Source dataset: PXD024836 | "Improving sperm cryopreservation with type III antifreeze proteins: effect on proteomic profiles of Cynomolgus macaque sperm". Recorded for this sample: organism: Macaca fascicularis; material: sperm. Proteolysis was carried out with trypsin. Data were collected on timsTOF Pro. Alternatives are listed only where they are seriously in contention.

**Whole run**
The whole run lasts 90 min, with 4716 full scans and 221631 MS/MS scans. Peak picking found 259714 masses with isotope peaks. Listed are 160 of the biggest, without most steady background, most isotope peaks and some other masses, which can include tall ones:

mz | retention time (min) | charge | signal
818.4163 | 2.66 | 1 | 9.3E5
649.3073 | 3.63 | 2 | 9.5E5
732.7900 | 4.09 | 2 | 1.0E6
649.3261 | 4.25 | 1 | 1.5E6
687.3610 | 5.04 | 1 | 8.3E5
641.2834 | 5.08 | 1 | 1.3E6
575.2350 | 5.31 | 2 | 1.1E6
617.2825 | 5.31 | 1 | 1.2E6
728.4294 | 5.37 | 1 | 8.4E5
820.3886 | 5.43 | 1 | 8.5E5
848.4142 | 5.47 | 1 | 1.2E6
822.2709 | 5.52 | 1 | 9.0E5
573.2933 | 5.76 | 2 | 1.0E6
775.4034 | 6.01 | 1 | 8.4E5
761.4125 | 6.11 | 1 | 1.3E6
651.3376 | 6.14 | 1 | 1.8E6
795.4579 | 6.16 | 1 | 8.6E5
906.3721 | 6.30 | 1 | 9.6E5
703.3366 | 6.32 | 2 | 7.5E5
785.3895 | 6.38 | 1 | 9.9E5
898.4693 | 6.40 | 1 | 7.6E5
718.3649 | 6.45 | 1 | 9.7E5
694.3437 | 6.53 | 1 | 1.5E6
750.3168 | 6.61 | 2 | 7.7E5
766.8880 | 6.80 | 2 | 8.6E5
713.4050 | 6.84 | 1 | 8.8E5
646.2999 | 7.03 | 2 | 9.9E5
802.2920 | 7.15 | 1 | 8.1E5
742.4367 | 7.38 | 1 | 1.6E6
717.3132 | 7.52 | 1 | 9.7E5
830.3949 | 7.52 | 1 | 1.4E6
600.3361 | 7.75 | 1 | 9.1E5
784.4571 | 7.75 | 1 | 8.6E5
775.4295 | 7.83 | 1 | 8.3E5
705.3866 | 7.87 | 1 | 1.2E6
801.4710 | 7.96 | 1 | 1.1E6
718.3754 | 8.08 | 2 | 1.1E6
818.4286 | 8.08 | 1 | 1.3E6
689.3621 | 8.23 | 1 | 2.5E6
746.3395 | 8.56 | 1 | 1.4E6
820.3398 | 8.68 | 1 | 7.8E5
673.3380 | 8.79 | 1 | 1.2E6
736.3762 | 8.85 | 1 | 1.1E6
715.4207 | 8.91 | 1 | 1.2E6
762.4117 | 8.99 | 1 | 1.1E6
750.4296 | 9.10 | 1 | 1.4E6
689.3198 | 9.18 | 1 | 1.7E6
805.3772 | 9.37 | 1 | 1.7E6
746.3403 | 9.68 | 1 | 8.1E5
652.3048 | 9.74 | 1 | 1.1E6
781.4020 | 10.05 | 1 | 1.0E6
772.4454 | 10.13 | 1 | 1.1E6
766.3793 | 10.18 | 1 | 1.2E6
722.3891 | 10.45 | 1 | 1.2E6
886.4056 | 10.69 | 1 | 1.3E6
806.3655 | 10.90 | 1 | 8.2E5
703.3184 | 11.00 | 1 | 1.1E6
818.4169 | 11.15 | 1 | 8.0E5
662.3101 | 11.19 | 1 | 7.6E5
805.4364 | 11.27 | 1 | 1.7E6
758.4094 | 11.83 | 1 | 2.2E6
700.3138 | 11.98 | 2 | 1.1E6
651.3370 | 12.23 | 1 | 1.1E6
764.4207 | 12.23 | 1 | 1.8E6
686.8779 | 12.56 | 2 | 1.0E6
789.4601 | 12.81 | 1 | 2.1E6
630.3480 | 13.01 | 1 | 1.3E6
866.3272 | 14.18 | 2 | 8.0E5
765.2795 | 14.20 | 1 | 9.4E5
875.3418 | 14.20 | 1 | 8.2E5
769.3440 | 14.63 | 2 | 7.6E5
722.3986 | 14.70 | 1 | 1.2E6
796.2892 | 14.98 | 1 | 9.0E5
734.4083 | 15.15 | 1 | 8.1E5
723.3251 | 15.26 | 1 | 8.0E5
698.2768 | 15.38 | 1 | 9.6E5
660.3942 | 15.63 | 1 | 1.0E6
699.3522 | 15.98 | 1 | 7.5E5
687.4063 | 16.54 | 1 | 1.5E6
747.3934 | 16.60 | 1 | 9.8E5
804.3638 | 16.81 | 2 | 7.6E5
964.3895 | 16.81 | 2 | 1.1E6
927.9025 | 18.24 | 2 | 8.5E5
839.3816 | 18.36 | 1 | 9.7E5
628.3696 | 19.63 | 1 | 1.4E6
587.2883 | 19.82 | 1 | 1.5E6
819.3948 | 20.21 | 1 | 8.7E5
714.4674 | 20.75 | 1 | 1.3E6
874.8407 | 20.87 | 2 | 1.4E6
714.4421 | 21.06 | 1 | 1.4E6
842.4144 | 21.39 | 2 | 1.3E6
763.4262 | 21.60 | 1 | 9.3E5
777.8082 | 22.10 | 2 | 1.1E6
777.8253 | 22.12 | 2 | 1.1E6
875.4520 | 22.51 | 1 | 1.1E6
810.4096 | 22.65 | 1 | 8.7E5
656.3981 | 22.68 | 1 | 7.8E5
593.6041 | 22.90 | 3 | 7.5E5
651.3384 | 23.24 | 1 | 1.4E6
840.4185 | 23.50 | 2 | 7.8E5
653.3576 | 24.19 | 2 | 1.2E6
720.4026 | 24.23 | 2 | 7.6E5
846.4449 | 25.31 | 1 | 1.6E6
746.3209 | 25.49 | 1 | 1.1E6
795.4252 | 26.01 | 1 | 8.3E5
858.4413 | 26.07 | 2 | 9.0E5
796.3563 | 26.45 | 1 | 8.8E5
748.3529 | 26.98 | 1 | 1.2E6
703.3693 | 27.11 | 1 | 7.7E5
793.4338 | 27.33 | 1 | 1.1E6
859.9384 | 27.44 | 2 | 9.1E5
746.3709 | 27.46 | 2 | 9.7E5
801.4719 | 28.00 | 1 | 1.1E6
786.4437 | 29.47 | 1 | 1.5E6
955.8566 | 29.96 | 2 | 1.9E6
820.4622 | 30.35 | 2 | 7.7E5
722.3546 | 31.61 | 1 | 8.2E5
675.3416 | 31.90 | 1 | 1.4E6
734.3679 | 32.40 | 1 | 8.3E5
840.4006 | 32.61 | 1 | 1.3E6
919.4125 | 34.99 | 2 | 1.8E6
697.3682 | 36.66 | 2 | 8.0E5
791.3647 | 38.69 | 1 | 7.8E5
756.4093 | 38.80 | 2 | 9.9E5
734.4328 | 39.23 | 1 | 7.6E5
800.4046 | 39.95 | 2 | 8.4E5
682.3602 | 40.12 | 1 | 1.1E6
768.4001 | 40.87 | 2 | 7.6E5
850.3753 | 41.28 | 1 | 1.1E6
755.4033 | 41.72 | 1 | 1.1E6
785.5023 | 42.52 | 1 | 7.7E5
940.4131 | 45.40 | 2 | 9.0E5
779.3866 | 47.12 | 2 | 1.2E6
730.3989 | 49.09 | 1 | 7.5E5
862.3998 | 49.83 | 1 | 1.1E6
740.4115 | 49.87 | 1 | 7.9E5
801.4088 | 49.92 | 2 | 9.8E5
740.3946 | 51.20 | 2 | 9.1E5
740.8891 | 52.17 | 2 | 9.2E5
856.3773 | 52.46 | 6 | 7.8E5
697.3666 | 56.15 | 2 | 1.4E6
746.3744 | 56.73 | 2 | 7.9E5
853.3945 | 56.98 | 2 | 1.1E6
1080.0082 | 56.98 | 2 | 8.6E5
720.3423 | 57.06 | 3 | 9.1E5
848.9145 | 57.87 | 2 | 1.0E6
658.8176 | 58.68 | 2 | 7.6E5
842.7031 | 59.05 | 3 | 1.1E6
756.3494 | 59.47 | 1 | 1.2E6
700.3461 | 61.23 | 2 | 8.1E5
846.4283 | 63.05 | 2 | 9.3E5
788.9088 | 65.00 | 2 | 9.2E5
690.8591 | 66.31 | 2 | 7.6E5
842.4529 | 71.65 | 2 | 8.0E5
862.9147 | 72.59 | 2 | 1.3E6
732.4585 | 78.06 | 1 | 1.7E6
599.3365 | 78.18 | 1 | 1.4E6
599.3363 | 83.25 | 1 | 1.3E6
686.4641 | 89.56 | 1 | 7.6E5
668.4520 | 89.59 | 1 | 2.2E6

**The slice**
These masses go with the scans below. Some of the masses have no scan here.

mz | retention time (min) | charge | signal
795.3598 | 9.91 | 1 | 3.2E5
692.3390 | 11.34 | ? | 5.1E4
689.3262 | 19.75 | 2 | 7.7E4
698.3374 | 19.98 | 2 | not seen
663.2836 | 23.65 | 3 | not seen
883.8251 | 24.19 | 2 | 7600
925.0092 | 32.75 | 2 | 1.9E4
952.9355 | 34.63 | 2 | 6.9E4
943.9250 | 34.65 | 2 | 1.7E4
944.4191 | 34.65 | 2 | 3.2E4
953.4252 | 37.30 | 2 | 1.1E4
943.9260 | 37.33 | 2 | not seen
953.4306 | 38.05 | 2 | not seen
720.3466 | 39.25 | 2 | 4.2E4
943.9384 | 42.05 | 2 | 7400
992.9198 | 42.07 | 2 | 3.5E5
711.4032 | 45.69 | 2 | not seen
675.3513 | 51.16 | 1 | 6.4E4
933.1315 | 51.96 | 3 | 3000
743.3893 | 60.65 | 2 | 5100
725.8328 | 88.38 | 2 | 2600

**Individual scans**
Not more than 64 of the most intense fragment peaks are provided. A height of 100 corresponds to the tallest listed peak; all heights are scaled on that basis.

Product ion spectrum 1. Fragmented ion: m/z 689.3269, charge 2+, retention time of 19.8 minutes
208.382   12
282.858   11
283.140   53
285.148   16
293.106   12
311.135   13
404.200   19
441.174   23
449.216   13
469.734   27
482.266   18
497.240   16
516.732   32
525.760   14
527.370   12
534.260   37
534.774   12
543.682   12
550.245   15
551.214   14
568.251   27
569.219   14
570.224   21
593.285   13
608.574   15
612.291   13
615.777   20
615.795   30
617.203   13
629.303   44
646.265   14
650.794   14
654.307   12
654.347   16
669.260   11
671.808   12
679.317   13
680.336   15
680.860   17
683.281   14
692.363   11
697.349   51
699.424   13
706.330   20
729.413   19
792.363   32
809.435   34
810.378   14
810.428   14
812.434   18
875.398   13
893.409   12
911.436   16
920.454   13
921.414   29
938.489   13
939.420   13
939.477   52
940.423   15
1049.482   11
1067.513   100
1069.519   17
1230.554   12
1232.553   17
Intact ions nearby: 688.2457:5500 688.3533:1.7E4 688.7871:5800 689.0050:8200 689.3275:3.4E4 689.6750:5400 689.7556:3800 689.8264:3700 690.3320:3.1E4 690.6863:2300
Ion assignments: y4 at 568.251; y6 +IK at 809.435; y7 +E at 938.489; y7(2+) at 469.734; y8 +E at 1067.513; y8(2+) at 534.260; y9 +Y at 1230.554; y9(2+) at 615.795; b2 +FY at 311.135; b4 +EE at 569.219; b7 +IKE at 939.420; y4-H2O at 550.245; y5-NH3 at 679.317; y7-H2O at 920.454; y8-NH3(2+) at 525.760; b4-H2O at 551.214; b7-H2O at 921.414; a2 at 283.140; a7 at 911.436; precursor-H2O(2+) at 680.336; b7 iso1 at 940.423
Interpretation: FYEEIKEYEK - 99%

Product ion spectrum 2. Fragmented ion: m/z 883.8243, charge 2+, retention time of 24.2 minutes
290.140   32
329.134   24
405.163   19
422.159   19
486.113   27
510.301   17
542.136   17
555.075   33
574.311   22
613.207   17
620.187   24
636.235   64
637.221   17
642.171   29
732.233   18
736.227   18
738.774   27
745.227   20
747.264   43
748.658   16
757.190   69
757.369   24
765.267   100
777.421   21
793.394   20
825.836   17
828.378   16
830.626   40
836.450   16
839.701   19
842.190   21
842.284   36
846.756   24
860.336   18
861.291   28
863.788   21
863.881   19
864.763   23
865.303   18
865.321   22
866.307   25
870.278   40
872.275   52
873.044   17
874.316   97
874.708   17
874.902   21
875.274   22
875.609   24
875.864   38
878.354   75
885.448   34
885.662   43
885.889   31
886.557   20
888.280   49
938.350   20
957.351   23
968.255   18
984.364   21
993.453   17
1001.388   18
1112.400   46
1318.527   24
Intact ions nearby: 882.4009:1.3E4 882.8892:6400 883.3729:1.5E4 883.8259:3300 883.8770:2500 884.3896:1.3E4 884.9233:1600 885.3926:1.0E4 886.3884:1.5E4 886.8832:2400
Ion assignments: none made
Interpretation: no peptide assigned

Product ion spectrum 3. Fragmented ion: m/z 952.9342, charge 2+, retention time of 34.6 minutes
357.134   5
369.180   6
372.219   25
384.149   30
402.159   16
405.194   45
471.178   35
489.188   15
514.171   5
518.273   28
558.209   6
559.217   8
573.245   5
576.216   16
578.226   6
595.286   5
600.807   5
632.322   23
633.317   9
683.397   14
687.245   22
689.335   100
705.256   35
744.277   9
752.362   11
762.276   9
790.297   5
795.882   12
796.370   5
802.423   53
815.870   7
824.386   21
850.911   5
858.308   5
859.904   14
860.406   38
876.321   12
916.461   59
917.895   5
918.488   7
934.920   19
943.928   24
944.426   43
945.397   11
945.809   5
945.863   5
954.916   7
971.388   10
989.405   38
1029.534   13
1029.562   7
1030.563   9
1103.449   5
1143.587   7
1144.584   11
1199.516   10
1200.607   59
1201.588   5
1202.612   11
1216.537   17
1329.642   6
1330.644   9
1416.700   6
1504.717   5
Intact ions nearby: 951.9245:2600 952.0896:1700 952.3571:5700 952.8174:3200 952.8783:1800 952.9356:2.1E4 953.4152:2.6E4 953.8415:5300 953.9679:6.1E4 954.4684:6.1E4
Ion assignments: y3 +EEK at 405.194; y4 +L at 518.273; y5 +N at 632.322; y6 +G at 689.335; y7 +L at 802.423; y8 +N at 916.461; y9 +L at 1029.562; y10 +N at 1143.587; y11 +G at 1200.607; y11(2+) at 600.807; y12 +E at 1329.642; y13 +S at 1416.700; y14(2+) +S at 752.362; y15(2+) +S at 795.882; y16(2+) +G at 824.386; y17(2+) +A at 859.904; b5 at 402.159; b6 +S at 489.188; b7 +S at 576.216; b8 +E at 705.256; b9 +G at 762.276; b10 +N at 876.321; b11 +L at 989.405; b12 +N at 1103.449; b13 +L at 1216.537; y16-NH3(2+) at 815.870; y17-H2O(2+) at 850.911; b5-H2O at 384.149; b6-H2O at 471.178; b7-H2O at 558.209; b8-H2O at 687.245; b9-H2O at 744.277; b10-H2O at 858.308; b11-H2O at 971.388; b13-NH3 at 1199.516; precursor-H2O(2+) at 943.928; precursor-NH3(2+) at 944.426; y9 iso1 at 1030.563; y12 iso1 at 1330.644
Interpretation: DAAGSSSEGNLNLGNLEEK - 99%

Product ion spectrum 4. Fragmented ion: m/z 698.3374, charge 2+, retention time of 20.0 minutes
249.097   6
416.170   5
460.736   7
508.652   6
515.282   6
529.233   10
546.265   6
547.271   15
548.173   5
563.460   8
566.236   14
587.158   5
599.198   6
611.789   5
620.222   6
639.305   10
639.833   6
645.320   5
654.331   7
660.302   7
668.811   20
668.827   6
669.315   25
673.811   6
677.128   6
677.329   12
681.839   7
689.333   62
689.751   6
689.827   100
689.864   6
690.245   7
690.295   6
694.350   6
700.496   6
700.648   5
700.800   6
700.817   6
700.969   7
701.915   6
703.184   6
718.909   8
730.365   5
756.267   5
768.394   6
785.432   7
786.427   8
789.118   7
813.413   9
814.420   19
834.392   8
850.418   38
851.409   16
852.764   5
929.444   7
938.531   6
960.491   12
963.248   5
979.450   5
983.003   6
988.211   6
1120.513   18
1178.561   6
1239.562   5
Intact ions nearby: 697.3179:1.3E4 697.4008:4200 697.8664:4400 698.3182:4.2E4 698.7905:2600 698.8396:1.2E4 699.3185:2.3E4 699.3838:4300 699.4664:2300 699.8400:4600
Ion assignments: y7 at 850.418; y8 +E at 979.450; y10 +PY at 1239.562; b4 at 546.265; b7 +PGI at 813.413; b8 +F at 960.491; b9 +C(+57.02) at 1120.513; y4-NH3 at 566.236; y10-NH3(2+) at 611.789; b4-NH3 at 529.233; precursor-H2O(2+) at 689.333; precursor-NH3(2+) at 689.827
Interpretation: RPYEPGIFC(+57.02)TR - 99%

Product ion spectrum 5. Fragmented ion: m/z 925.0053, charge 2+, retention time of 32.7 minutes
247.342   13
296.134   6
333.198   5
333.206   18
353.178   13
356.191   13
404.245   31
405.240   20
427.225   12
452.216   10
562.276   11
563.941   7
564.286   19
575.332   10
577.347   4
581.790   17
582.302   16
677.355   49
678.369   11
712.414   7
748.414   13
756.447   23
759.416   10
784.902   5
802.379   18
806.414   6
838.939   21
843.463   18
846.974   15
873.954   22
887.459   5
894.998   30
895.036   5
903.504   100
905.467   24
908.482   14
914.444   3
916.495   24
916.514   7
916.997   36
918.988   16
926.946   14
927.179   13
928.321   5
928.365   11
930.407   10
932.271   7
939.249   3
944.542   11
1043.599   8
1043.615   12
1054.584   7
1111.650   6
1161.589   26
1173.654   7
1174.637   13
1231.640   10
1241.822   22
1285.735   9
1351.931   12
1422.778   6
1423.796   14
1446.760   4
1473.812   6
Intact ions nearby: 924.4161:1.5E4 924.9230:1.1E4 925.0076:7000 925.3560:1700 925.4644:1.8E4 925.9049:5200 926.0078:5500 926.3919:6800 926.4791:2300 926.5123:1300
Ion assignments: y3 +SVK at 333.206; y4 +A at 404.245; y8 at 944.542; y9 +V at 1043.615; y11 +LE at 1285.735; y12 +H at 1422.778; b3 +LNQ at 356.191; b4 +A at 427.225; b5 +H at 564.286; b6 +L at 677.355; b7 +E at 806.414; b8 +V at 905.467; b10 +QQ at 1161.589; b8-H2O at 887.459; b15-NH3(2+) at 843.463; precursor-NH3(2+) at 916.514
Interpretation: LNQAHLEVQQLK(+43.01)ASVK - 40%

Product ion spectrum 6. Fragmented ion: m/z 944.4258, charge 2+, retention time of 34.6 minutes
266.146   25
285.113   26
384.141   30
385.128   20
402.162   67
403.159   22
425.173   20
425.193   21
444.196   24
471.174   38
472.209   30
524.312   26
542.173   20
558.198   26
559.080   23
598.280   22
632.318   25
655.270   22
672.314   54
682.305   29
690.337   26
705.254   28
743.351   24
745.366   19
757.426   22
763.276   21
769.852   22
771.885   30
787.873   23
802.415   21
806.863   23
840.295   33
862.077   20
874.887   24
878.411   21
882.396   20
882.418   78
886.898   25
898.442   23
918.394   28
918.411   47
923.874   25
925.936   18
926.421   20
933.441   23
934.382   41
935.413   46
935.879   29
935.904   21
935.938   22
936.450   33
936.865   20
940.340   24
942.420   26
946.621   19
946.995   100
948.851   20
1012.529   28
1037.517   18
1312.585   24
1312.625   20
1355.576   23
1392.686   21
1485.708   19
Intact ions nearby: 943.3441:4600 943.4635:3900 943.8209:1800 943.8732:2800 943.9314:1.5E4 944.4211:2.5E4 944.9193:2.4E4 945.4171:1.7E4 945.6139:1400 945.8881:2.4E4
Ion assignments: none made
Interpretation: no peptide assigned

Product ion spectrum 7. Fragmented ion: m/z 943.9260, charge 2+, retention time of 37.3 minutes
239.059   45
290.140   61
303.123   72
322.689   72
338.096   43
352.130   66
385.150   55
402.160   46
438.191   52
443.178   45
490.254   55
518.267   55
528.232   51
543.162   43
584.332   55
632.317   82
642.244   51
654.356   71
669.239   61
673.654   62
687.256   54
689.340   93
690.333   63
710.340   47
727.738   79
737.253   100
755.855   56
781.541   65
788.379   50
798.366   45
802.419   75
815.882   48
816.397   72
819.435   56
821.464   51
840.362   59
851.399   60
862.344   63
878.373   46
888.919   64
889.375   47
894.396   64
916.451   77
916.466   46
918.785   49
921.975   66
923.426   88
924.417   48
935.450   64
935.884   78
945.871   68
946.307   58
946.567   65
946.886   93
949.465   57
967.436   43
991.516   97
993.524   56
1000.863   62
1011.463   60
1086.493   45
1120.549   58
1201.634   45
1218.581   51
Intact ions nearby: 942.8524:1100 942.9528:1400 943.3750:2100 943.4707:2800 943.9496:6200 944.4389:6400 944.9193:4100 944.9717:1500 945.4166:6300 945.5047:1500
Ion assignments: y5 at 632.317; y6 +G at 689.340; y7 +L at 802.419; y8 +N at 916.466; b5 at 402.160; b8 +SS(-18.01)E at 687.256; b8-H2O at 669.239
Interpretation: DAAGSSS(-18.01)EGNLNLGNLEEK - 10% or DAAGSS(-18.01)SEGNLNLGNLEEK - 10% or DAAGSSSE(-18.01)GNLNLGNLEEK - 10%

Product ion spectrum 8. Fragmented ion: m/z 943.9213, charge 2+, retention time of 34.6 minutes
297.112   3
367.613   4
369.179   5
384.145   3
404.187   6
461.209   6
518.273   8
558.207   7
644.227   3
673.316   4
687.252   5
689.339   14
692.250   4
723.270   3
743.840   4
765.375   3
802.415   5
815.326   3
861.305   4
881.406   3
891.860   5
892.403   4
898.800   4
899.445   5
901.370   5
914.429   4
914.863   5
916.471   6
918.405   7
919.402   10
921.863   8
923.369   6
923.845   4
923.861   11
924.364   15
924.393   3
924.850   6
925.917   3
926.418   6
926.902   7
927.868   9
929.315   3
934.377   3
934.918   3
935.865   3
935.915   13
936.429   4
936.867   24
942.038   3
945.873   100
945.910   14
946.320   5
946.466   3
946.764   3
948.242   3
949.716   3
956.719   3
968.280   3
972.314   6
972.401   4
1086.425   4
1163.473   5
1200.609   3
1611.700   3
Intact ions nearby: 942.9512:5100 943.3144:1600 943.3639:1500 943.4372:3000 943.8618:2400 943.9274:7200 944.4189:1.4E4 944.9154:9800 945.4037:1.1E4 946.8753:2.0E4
Ion assignments: y4 at 518.273; y6 +GN at 689.339; y7 +L at 802.415; y8 +N at 916.471; y11 +GNL at 1200.609; b4 at 297.112; b5 +S at 384.145; b7 +SS at 558.207; b8 +E at 687.252; b17 at 1611.700; y8-NH3 at 899.445; y14-NH3(2+) at 743.840; precursor-H2O(2+) at 934.918
Interpretation: D(-18.01)AAGSSSEGNLNLGNLEEK - 15% or DAAGS(-18.01)SSEGNLNLGNLEEK - 5% or DAAGSS(-18.01)SEGNLNLGNLEEK - 5% or DAAGSSS(-18.01)EGNLNLGNLEEK - 5%

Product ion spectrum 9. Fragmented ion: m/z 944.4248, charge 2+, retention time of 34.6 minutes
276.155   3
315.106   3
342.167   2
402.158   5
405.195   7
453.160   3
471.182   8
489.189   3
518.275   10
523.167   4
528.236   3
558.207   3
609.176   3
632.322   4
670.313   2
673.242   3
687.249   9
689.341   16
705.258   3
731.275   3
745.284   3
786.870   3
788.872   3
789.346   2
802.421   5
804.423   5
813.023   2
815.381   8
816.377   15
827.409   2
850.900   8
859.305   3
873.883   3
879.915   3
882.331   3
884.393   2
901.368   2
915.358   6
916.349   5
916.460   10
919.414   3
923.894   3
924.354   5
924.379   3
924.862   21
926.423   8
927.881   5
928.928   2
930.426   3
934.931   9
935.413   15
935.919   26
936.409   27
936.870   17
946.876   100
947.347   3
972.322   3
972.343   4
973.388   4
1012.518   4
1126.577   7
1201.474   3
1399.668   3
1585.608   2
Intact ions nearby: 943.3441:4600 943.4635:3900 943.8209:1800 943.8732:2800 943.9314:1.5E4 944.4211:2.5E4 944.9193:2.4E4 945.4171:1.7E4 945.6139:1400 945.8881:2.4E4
Compared with scan 3, the neutral mass is about 17.02 Da lighter. Shared peaks include scan 3's b6, b8, y3, y4, y5, y6, y7 and y8. Shifted by that mass: that scan's b10 to 859.305, y10 to 1126.577, y13 to 1399.668.
Ion assignments: y2 +EK at 276.155; y3 +E at 405.195; y4 +L at 518.275; y5 +N at 632.322; y6 +G at 689.341; y7 +L at 802.421; y8 +N at 916.460; y10 +N(-17.03)L at 1126.577; y13 +SEG at 1399.668; b5 at 402.158; b6 +S at 489.189; b8 +SE at 705.258; b10 +GN(-17.03) at 859.305; y9-NH3 at 1012.518; b6-H2O at 471.182; b7-H2O at 558.207; b8-H2O at 687.249; precursor-H2O(2+) at 935.413; precursor-NH3(2+) at 935.919
Interpretation: DAAGSSSEGN(-17.03)LNLGNLEEK - 65% or DAAGSSSEGNLN(-17.03)LGNLEEK - 5%

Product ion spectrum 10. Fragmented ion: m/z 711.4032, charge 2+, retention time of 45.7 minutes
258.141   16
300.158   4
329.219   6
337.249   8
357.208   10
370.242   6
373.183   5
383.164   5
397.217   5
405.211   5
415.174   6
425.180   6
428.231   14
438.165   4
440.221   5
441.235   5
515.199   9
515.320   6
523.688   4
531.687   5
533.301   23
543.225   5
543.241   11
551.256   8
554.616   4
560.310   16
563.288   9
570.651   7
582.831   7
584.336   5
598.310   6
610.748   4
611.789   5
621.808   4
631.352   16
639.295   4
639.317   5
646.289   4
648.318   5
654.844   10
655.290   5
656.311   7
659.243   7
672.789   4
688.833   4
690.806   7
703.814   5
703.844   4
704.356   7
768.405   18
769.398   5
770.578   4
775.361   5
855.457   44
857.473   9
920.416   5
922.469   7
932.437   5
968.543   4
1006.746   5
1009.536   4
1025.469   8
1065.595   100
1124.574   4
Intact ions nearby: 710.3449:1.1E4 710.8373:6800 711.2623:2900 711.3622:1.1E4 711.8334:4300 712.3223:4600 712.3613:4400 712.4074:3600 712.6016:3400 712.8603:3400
Ion assignments: y4 at 515.320; y7 +PQD at 855.457; y7(2+) at 428.231; y8 +L at 968.543; y9 +P at 1065.595; y9(2+) at 533.301; y10(2+) +V at 582.831; b3 +TVG at 258.141; b4 +V at 357.208
Interpretation: TVGVPLPQDVIQR - 90%

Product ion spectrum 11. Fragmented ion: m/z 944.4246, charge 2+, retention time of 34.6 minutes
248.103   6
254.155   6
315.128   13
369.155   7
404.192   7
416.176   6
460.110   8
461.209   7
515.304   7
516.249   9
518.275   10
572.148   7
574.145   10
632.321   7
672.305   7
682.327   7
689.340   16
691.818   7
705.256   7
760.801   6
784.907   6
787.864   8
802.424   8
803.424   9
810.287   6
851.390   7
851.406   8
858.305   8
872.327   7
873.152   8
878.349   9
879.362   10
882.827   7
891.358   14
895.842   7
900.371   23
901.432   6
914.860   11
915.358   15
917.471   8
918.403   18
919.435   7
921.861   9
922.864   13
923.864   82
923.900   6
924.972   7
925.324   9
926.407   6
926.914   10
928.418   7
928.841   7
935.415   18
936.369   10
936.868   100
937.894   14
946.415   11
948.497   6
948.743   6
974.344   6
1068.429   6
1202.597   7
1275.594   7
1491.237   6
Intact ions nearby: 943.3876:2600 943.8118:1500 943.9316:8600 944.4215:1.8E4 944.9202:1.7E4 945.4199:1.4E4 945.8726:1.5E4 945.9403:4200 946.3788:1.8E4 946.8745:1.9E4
Ion assignments: y4 at 518.275; y5 +N at 632.321; y6 +G at 689.340; y7 +L at 802.424; y17(2+) at 851.406; b4 at 315.128; b8 at 705.256; y6-NH3 at 672.305; y13-NH3(2+) at 691.818; b10-H2O at 858.305; b12-H2O at 1068.429; precursor-H2O(2+) at 935.415
Interpretation: DAAGSSSEGNLN(-17.03)LGNLEEK - 20% or DAAGSSSEGN(-17.03)LNLGNLEEK - 15%

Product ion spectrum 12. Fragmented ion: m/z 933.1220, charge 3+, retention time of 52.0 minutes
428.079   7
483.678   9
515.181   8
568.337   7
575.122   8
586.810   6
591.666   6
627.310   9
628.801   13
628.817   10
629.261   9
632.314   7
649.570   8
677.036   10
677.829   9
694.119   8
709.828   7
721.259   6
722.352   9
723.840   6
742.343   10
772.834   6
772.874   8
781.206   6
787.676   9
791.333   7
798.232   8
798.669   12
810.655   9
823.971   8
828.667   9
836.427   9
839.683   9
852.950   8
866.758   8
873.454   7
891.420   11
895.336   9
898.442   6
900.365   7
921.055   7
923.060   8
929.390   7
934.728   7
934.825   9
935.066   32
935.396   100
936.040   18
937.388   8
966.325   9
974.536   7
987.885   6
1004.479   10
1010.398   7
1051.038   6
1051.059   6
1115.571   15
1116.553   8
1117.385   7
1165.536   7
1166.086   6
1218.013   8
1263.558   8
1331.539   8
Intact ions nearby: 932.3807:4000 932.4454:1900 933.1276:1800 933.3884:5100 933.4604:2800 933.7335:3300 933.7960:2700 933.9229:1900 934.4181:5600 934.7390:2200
Ion assignments: y8 at 1004.479; y12(2+) at 722.352; y13(2+) +T at 772.874; b12(2+) at 627.310; b20(2+) at 1051.038
Interpretation: DEMGRPILNAGVTPEGRPPLQVC(+57.02)QY - 60%

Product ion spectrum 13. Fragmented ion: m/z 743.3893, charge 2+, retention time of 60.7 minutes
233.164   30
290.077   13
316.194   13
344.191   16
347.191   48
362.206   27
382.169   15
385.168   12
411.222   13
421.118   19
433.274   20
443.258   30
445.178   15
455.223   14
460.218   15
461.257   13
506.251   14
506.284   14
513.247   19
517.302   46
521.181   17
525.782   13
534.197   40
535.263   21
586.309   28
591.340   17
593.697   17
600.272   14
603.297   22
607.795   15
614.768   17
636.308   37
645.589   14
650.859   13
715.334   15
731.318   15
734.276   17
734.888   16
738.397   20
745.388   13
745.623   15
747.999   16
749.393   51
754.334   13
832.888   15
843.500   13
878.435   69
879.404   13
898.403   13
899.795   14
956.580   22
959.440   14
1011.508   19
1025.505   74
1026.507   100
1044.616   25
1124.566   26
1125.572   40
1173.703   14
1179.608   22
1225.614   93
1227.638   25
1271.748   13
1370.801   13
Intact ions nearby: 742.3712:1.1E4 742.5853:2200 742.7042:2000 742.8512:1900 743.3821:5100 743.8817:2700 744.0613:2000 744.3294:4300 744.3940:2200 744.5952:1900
Ion assignments: y3 +AEK at 347.191; y5 +TS at 535.263; y6 +T at 636.308; y7 +L at 749.393; y8 +E at 878.435; y9 +F at 1025.505; y9(2+) at 513.247; y10 +V at 1124.566; y11 +T at 1225.614; b3 +FIT at 362.206; b3-H2O at 344.191; b4-H2O at 443.258; a2 at 233.164; precursor-NH3(2+) at 734.888
Interpretation: FITVFELTTSAEK - 99%

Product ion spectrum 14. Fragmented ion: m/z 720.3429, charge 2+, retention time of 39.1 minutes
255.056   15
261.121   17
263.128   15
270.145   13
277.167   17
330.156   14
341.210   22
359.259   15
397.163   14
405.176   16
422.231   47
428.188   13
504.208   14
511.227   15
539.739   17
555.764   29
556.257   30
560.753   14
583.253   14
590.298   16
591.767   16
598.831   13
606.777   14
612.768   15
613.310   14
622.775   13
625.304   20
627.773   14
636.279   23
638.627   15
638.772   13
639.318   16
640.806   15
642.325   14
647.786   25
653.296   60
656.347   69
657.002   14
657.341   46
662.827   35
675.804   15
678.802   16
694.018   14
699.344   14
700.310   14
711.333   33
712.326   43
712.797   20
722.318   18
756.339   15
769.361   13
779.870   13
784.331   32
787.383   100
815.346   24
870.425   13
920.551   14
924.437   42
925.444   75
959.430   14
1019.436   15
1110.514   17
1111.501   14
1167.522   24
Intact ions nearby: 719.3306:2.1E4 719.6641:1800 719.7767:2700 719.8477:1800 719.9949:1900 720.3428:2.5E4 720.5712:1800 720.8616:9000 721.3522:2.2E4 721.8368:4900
Ion assignments: y3 +FQK at 422.231; y5 +PH at 656.347; y6 +M at 787.383; y7 +H at 924.437; y8 +W at 1110.514; y8(2+) at 555.764; y10(2+) +TL at 662.827; b3 +DTL at 330.156; b5 +WH at 653.296; b6 +M at 784.331; b9(2+) +PHF at 583.253; y5-NH3 at 639.318; b10-NH3(2+) at 638.772; a5 at 625.304; a6 at 756.339; precursor-H2O(2+) at 711.333
Interpretation: DTLWHMPHFQK - 99%

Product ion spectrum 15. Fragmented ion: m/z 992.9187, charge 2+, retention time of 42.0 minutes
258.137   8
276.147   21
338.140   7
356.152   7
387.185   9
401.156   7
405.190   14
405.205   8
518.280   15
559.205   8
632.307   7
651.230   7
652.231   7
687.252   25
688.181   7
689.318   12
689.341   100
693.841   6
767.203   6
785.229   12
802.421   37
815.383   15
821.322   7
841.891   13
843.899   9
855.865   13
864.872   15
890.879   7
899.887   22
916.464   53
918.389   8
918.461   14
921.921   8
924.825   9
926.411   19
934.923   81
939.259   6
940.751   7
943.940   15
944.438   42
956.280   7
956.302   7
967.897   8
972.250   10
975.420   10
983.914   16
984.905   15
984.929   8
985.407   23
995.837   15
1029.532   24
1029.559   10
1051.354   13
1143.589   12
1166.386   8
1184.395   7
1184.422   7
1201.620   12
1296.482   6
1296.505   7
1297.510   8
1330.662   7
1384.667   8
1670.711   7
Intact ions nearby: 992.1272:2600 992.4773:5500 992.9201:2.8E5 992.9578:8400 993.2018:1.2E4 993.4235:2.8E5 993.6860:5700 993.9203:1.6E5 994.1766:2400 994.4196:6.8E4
Ion assignments: y3 +EEK at 405.190; y4 +L at 518.280; y6 +GN at 689.341; y7 +L at 802.421; y8 +N at 916.464; y9 +L at 1029.559; y10 +N at 1143.589; y15 at 1670.711; y17(2+) +AG at 899.887; b8 at 785.229; b10 +GN at 956.302; b13 +LNL at 1296.505; y3-H2O at 387.185; y16-H3PO4(2+) at 815.383; y16-NH3(2+) at 855.865; y17-H2O(2+) at 890.879; y18-H2O(2+) at 926.411; b8-H3PO4 at 687.252; b10-NH3 at 939.259; b11-H2O at 1051.354; b12-NH3 at 1166.386; precursor-H3PO4(2+) at 943.940; precursor-H2O(2+) at 983.914; b13 iso1 at 1297.510
Interpretation: DAAGSSS(+79.97)EGNLNLGNLEEK - 40% or DAAGS(+79.97)SSEGNLNLGNLEEK - 35% or DAAGSS(+79.97)SEGNLNLGNLEEK - 25%

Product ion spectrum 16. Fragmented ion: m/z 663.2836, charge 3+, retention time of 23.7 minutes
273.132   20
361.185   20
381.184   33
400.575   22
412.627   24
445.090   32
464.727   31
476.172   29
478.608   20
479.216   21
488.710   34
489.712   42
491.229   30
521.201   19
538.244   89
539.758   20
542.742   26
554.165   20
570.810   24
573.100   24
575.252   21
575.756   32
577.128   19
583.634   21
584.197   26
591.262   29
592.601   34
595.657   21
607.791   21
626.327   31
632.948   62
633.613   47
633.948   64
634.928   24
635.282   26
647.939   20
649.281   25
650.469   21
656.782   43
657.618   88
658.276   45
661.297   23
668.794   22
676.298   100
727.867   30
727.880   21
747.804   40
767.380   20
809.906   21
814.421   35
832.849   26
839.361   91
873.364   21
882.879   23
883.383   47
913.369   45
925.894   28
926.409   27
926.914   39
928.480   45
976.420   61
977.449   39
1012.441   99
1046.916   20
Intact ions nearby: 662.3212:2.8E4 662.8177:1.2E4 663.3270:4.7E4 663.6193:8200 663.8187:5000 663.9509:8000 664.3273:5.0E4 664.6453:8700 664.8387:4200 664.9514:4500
Ion assignments: y3 +EGR at 361.185; y5 +WE at 676.298; y6 +Y at 839.361; y7 +H at 976.420; y7(2+) at 488.710; y8(2+) +V at 538.244; y12(2+) at 747.804; y14(2+) +GI at 832.849; y16(2+) +SV at 925.894; b4 at 381.184; b9 at 913.369; b10 +V at 1012.441; b11(2+) +H at 575.252; b12(2+) +Y at 656.782; y5-H2O at 658.276; y15-H2O(2+) at 873.364; precursor-NH3(3+) at 657.618
Interpretation: HSVGIC(+57.02)GSDVHYWEEGR - 99%

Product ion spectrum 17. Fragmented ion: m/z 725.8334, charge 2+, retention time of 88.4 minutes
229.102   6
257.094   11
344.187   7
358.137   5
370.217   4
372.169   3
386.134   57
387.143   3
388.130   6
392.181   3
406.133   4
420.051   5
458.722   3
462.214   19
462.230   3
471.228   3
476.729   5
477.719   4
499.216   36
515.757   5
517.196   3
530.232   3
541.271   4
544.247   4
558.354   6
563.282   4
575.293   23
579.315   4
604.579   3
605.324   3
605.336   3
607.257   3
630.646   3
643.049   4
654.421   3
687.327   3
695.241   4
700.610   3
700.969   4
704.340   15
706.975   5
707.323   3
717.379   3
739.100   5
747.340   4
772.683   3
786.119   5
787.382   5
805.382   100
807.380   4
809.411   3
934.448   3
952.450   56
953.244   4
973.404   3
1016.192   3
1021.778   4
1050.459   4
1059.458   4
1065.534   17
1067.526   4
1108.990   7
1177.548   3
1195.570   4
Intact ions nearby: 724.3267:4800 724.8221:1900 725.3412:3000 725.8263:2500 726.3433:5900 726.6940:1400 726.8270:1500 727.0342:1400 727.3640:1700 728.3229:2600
Ion assignments: y4 at 462.214; y5 +L at 575.293; y6 +E at 704.340; y7 +T at 805.382; y8 +F at 952.450; y8(2+) at 476.729; y9 +L at 1065.534; b2 +C(+39.99)L at 257.094; b3 +E at 386.134; b4 +L at 499.216; b6 +FT at 747.340; y7-H2O at 787.382; y8-H2O at 934.448; y10-NH3 at 1177.548; a2 at 229.102; a3 at 358.137
Interpretation: C(+39.99)LELFTELAEDK - 75%

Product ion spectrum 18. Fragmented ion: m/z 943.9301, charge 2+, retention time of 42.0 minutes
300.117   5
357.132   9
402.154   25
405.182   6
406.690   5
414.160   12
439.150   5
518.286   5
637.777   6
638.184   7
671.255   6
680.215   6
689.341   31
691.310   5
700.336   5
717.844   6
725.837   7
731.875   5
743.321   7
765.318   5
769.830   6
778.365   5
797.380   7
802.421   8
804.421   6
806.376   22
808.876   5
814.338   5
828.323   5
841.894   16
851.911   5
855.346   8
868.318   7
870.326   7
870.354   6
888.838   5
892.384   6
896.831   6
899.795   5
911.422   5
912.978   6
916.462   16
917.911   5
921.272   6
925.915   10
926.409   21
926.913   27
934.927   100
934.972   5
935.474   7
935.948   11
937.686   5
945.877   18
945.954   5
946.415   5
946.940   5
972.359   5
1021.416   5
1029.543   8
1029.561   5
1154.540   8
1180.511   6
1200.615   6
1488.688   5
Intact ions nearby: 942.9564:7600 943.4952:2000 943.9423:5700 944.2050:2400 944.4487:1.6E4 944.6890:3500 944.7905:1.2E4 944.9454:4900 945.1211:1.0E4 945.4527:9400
Ion assignments: y4 at 518.286; y6 +GN at 689.341; y7 +L at 802.421; y8 +N at 916.462; y9 +L at 1029.561; y11 +GN at 1200.615; b5 at 402.154; y13-NH3(2+) at 700.336; y15-NH3(2+) at 778.365; y16-H2O(2+) at 806.376; y17-H2O(2+) at 841.894; b13-H2O at 1180.511; precursor-H2O(2+) at 934.927
Interpretation: DAAGSS(-18.01)SEGNLNLGNLEEK - 10% or DAAGSSS(-18.01)EGNLNLGNLEEK - 10% or DAAGSSSE(-18.01)GNLNLGNLEEK - 10%

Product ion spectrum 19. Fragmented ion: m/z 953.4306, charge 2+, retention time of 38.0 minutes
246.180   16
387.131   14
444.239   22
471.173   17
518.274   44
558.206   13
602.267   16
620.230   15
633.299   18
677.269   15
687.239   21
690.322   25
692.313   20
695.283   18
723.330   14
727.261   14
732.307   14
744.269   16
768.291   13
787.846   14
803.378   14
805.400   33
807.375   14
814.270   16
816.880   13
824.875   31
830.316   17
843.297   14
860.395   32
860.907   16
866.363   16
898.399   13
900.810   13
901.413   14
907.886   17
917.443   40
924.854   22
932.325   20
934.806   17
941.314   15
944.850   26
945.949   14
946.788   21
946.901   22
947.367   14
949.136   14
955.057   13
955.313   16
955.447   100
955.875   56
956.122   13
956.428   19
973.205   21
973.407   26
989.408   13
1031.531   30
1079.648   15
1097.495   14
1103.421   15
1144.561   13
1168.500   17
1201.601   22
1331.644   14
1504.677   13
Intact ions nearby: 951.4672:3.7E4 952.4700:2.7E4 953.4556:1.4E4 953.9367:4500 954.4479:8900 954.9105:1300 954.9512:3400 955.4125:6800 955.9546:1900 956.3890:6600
Relative to scan 3, the neutral mass is about 0.99 Da heavier. Recurring here: that scan's b11 and y4. Moved by the same mass, divided by the ion's charge: scan 3's y6 to 690.322, y8 to 917.443, y10 to 1144.561, y11 to 1201.601, y16(2+) to 824.875.
Ion assignments: y4 at 518.274; y5 +N(+0.98) at 633.299; y6 +G at 690.322; y8 +NL at 917.443; y10 +NL at 1144.561; y11 +G at 1201.601; y14 +SSE at 1504.677; y16(2+) +GS at 824.875; y17(2+) +A at 860.395; b11 at 989.408; y15-NH3(2+) at 787.846; b6-H2O at 471.173; b7-H2O at 558.206; b8-H2O at 687.239; b9-H2O at 744.269
Interpretation: DAAGSSSEGNLNLGN(+0.98)LEEK - 85%

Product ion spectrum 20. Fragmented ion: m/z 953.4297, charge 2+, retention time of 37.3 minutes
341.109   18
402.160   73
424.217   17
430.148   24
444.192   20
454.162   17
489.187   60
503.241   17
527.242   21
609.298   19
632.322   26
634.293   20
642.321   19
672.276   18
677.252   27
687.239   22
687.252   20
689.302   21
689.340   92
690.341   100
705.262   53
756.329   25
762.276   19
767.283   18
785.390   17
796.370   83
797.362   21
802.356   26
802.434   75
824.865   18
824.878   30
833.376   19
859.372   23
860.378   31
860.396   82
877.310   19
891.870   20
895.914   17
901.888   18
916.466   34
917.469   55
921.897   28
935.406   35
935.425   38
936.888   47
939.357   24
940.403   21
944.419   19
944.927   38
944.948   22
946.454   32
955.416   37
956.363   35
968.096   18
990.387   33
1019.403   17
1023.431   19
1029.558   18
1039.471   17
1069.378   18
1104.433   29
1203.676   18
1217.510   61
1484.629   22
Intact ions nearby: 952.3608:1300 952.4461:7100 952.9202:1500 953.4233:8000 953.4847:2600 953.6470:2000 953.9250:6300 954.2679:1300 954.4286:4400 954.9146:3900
Compared with scan 3, this peptide measures about 0.99 Da heavier. Recurring here: that scan's b5, b6, b8, b9, y5, y6, y8 and y9. Moved by the same mass, divided by the ion's charge: scan 3's b10 to 877.310, b11 to 990.387, b12 to 1104.433, b13 to 1217.510, y15(2+) to 796.370.
Ion assignments: y5 at 632.322; y6 +G at 689.340; y8 +NL at 916.466; y9 +L at 1029.558; y15(2+) at 796.370; y16(2+) +G at 824.878; y17(2+) +A at 860.396; y18(2+) +A at 895.914; b5 at 402.160; b6 +S at 489.187; b8 +SE at 705.262; b9 +G at 762.276; b10 +N(+0.98) at 877.310; b11 +L at 990.387; b12 +N at 1104.433; b13 +L at 1217.510; y7-NH3 at 785.390; b8-H2O at 687.252; b16-NH3 at 1484.629; precursor-H2O(2+) at 944.419; precursor-H2O(2+) iso1 at 944.927
Interpretation: DAAGSSSEGN(+0.98)LNLGNLEEK - 98%

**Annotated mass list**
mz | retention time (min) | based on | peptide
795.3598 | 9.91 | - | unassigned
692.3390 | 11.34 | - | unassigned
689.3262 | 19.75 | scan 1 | FYEEIKEYEK
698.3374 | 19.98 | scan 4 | RPYEPGIFC(+57.02)TR
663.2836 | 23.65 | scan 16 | HSVGIC(+57.02)GSDVHYWEEGR
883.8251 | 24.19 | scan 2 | unassigned
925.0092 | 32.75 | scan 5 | LNQAHLEVQQLK(+43.01)ASVK (only a guess)
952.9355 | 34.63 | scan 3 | DAAGSSSEGNLNLGNLEEK
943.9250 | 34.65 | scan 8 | D(-18.01)AAGSSSEGNLNLGNLEEK (only a guess)
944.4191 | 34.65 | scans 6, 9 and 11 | DAAGSSSEGN(-17.03)LNLGNLEEK (uncertain)
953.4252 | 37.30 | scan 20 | DAAGSSSEGN(+0.98)LNLGNLEEK
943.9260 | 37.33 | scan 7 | DAAGSSS(-18.01)EGNLNLGNLEEK (only a guess)
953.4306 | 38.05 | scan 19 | DAAGSSSEGNLNLGN(+0.98)LEEK
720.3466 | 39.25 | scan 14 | DTLWHMPHFQK
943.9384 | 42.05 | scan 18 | DAAGSS(-18.01)SEGNLNLGNLEEK (only a guess)
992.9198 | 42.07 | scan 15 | DAAGSSS(+79.97)EGNLNLGNLEEK (site uncertain)
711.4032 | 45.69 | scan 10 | TVGVPLPQDVIQR
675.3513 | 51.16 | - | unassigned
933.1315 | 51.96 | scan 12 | DEMGRPILNAGVTPEGRPPLQVC(+57.02)QY (uncertain)
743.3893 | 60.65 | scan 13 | FITVFELTTSAEK
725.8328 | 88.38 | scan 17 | C(+39.99)LELFTELAEDK (uncertain)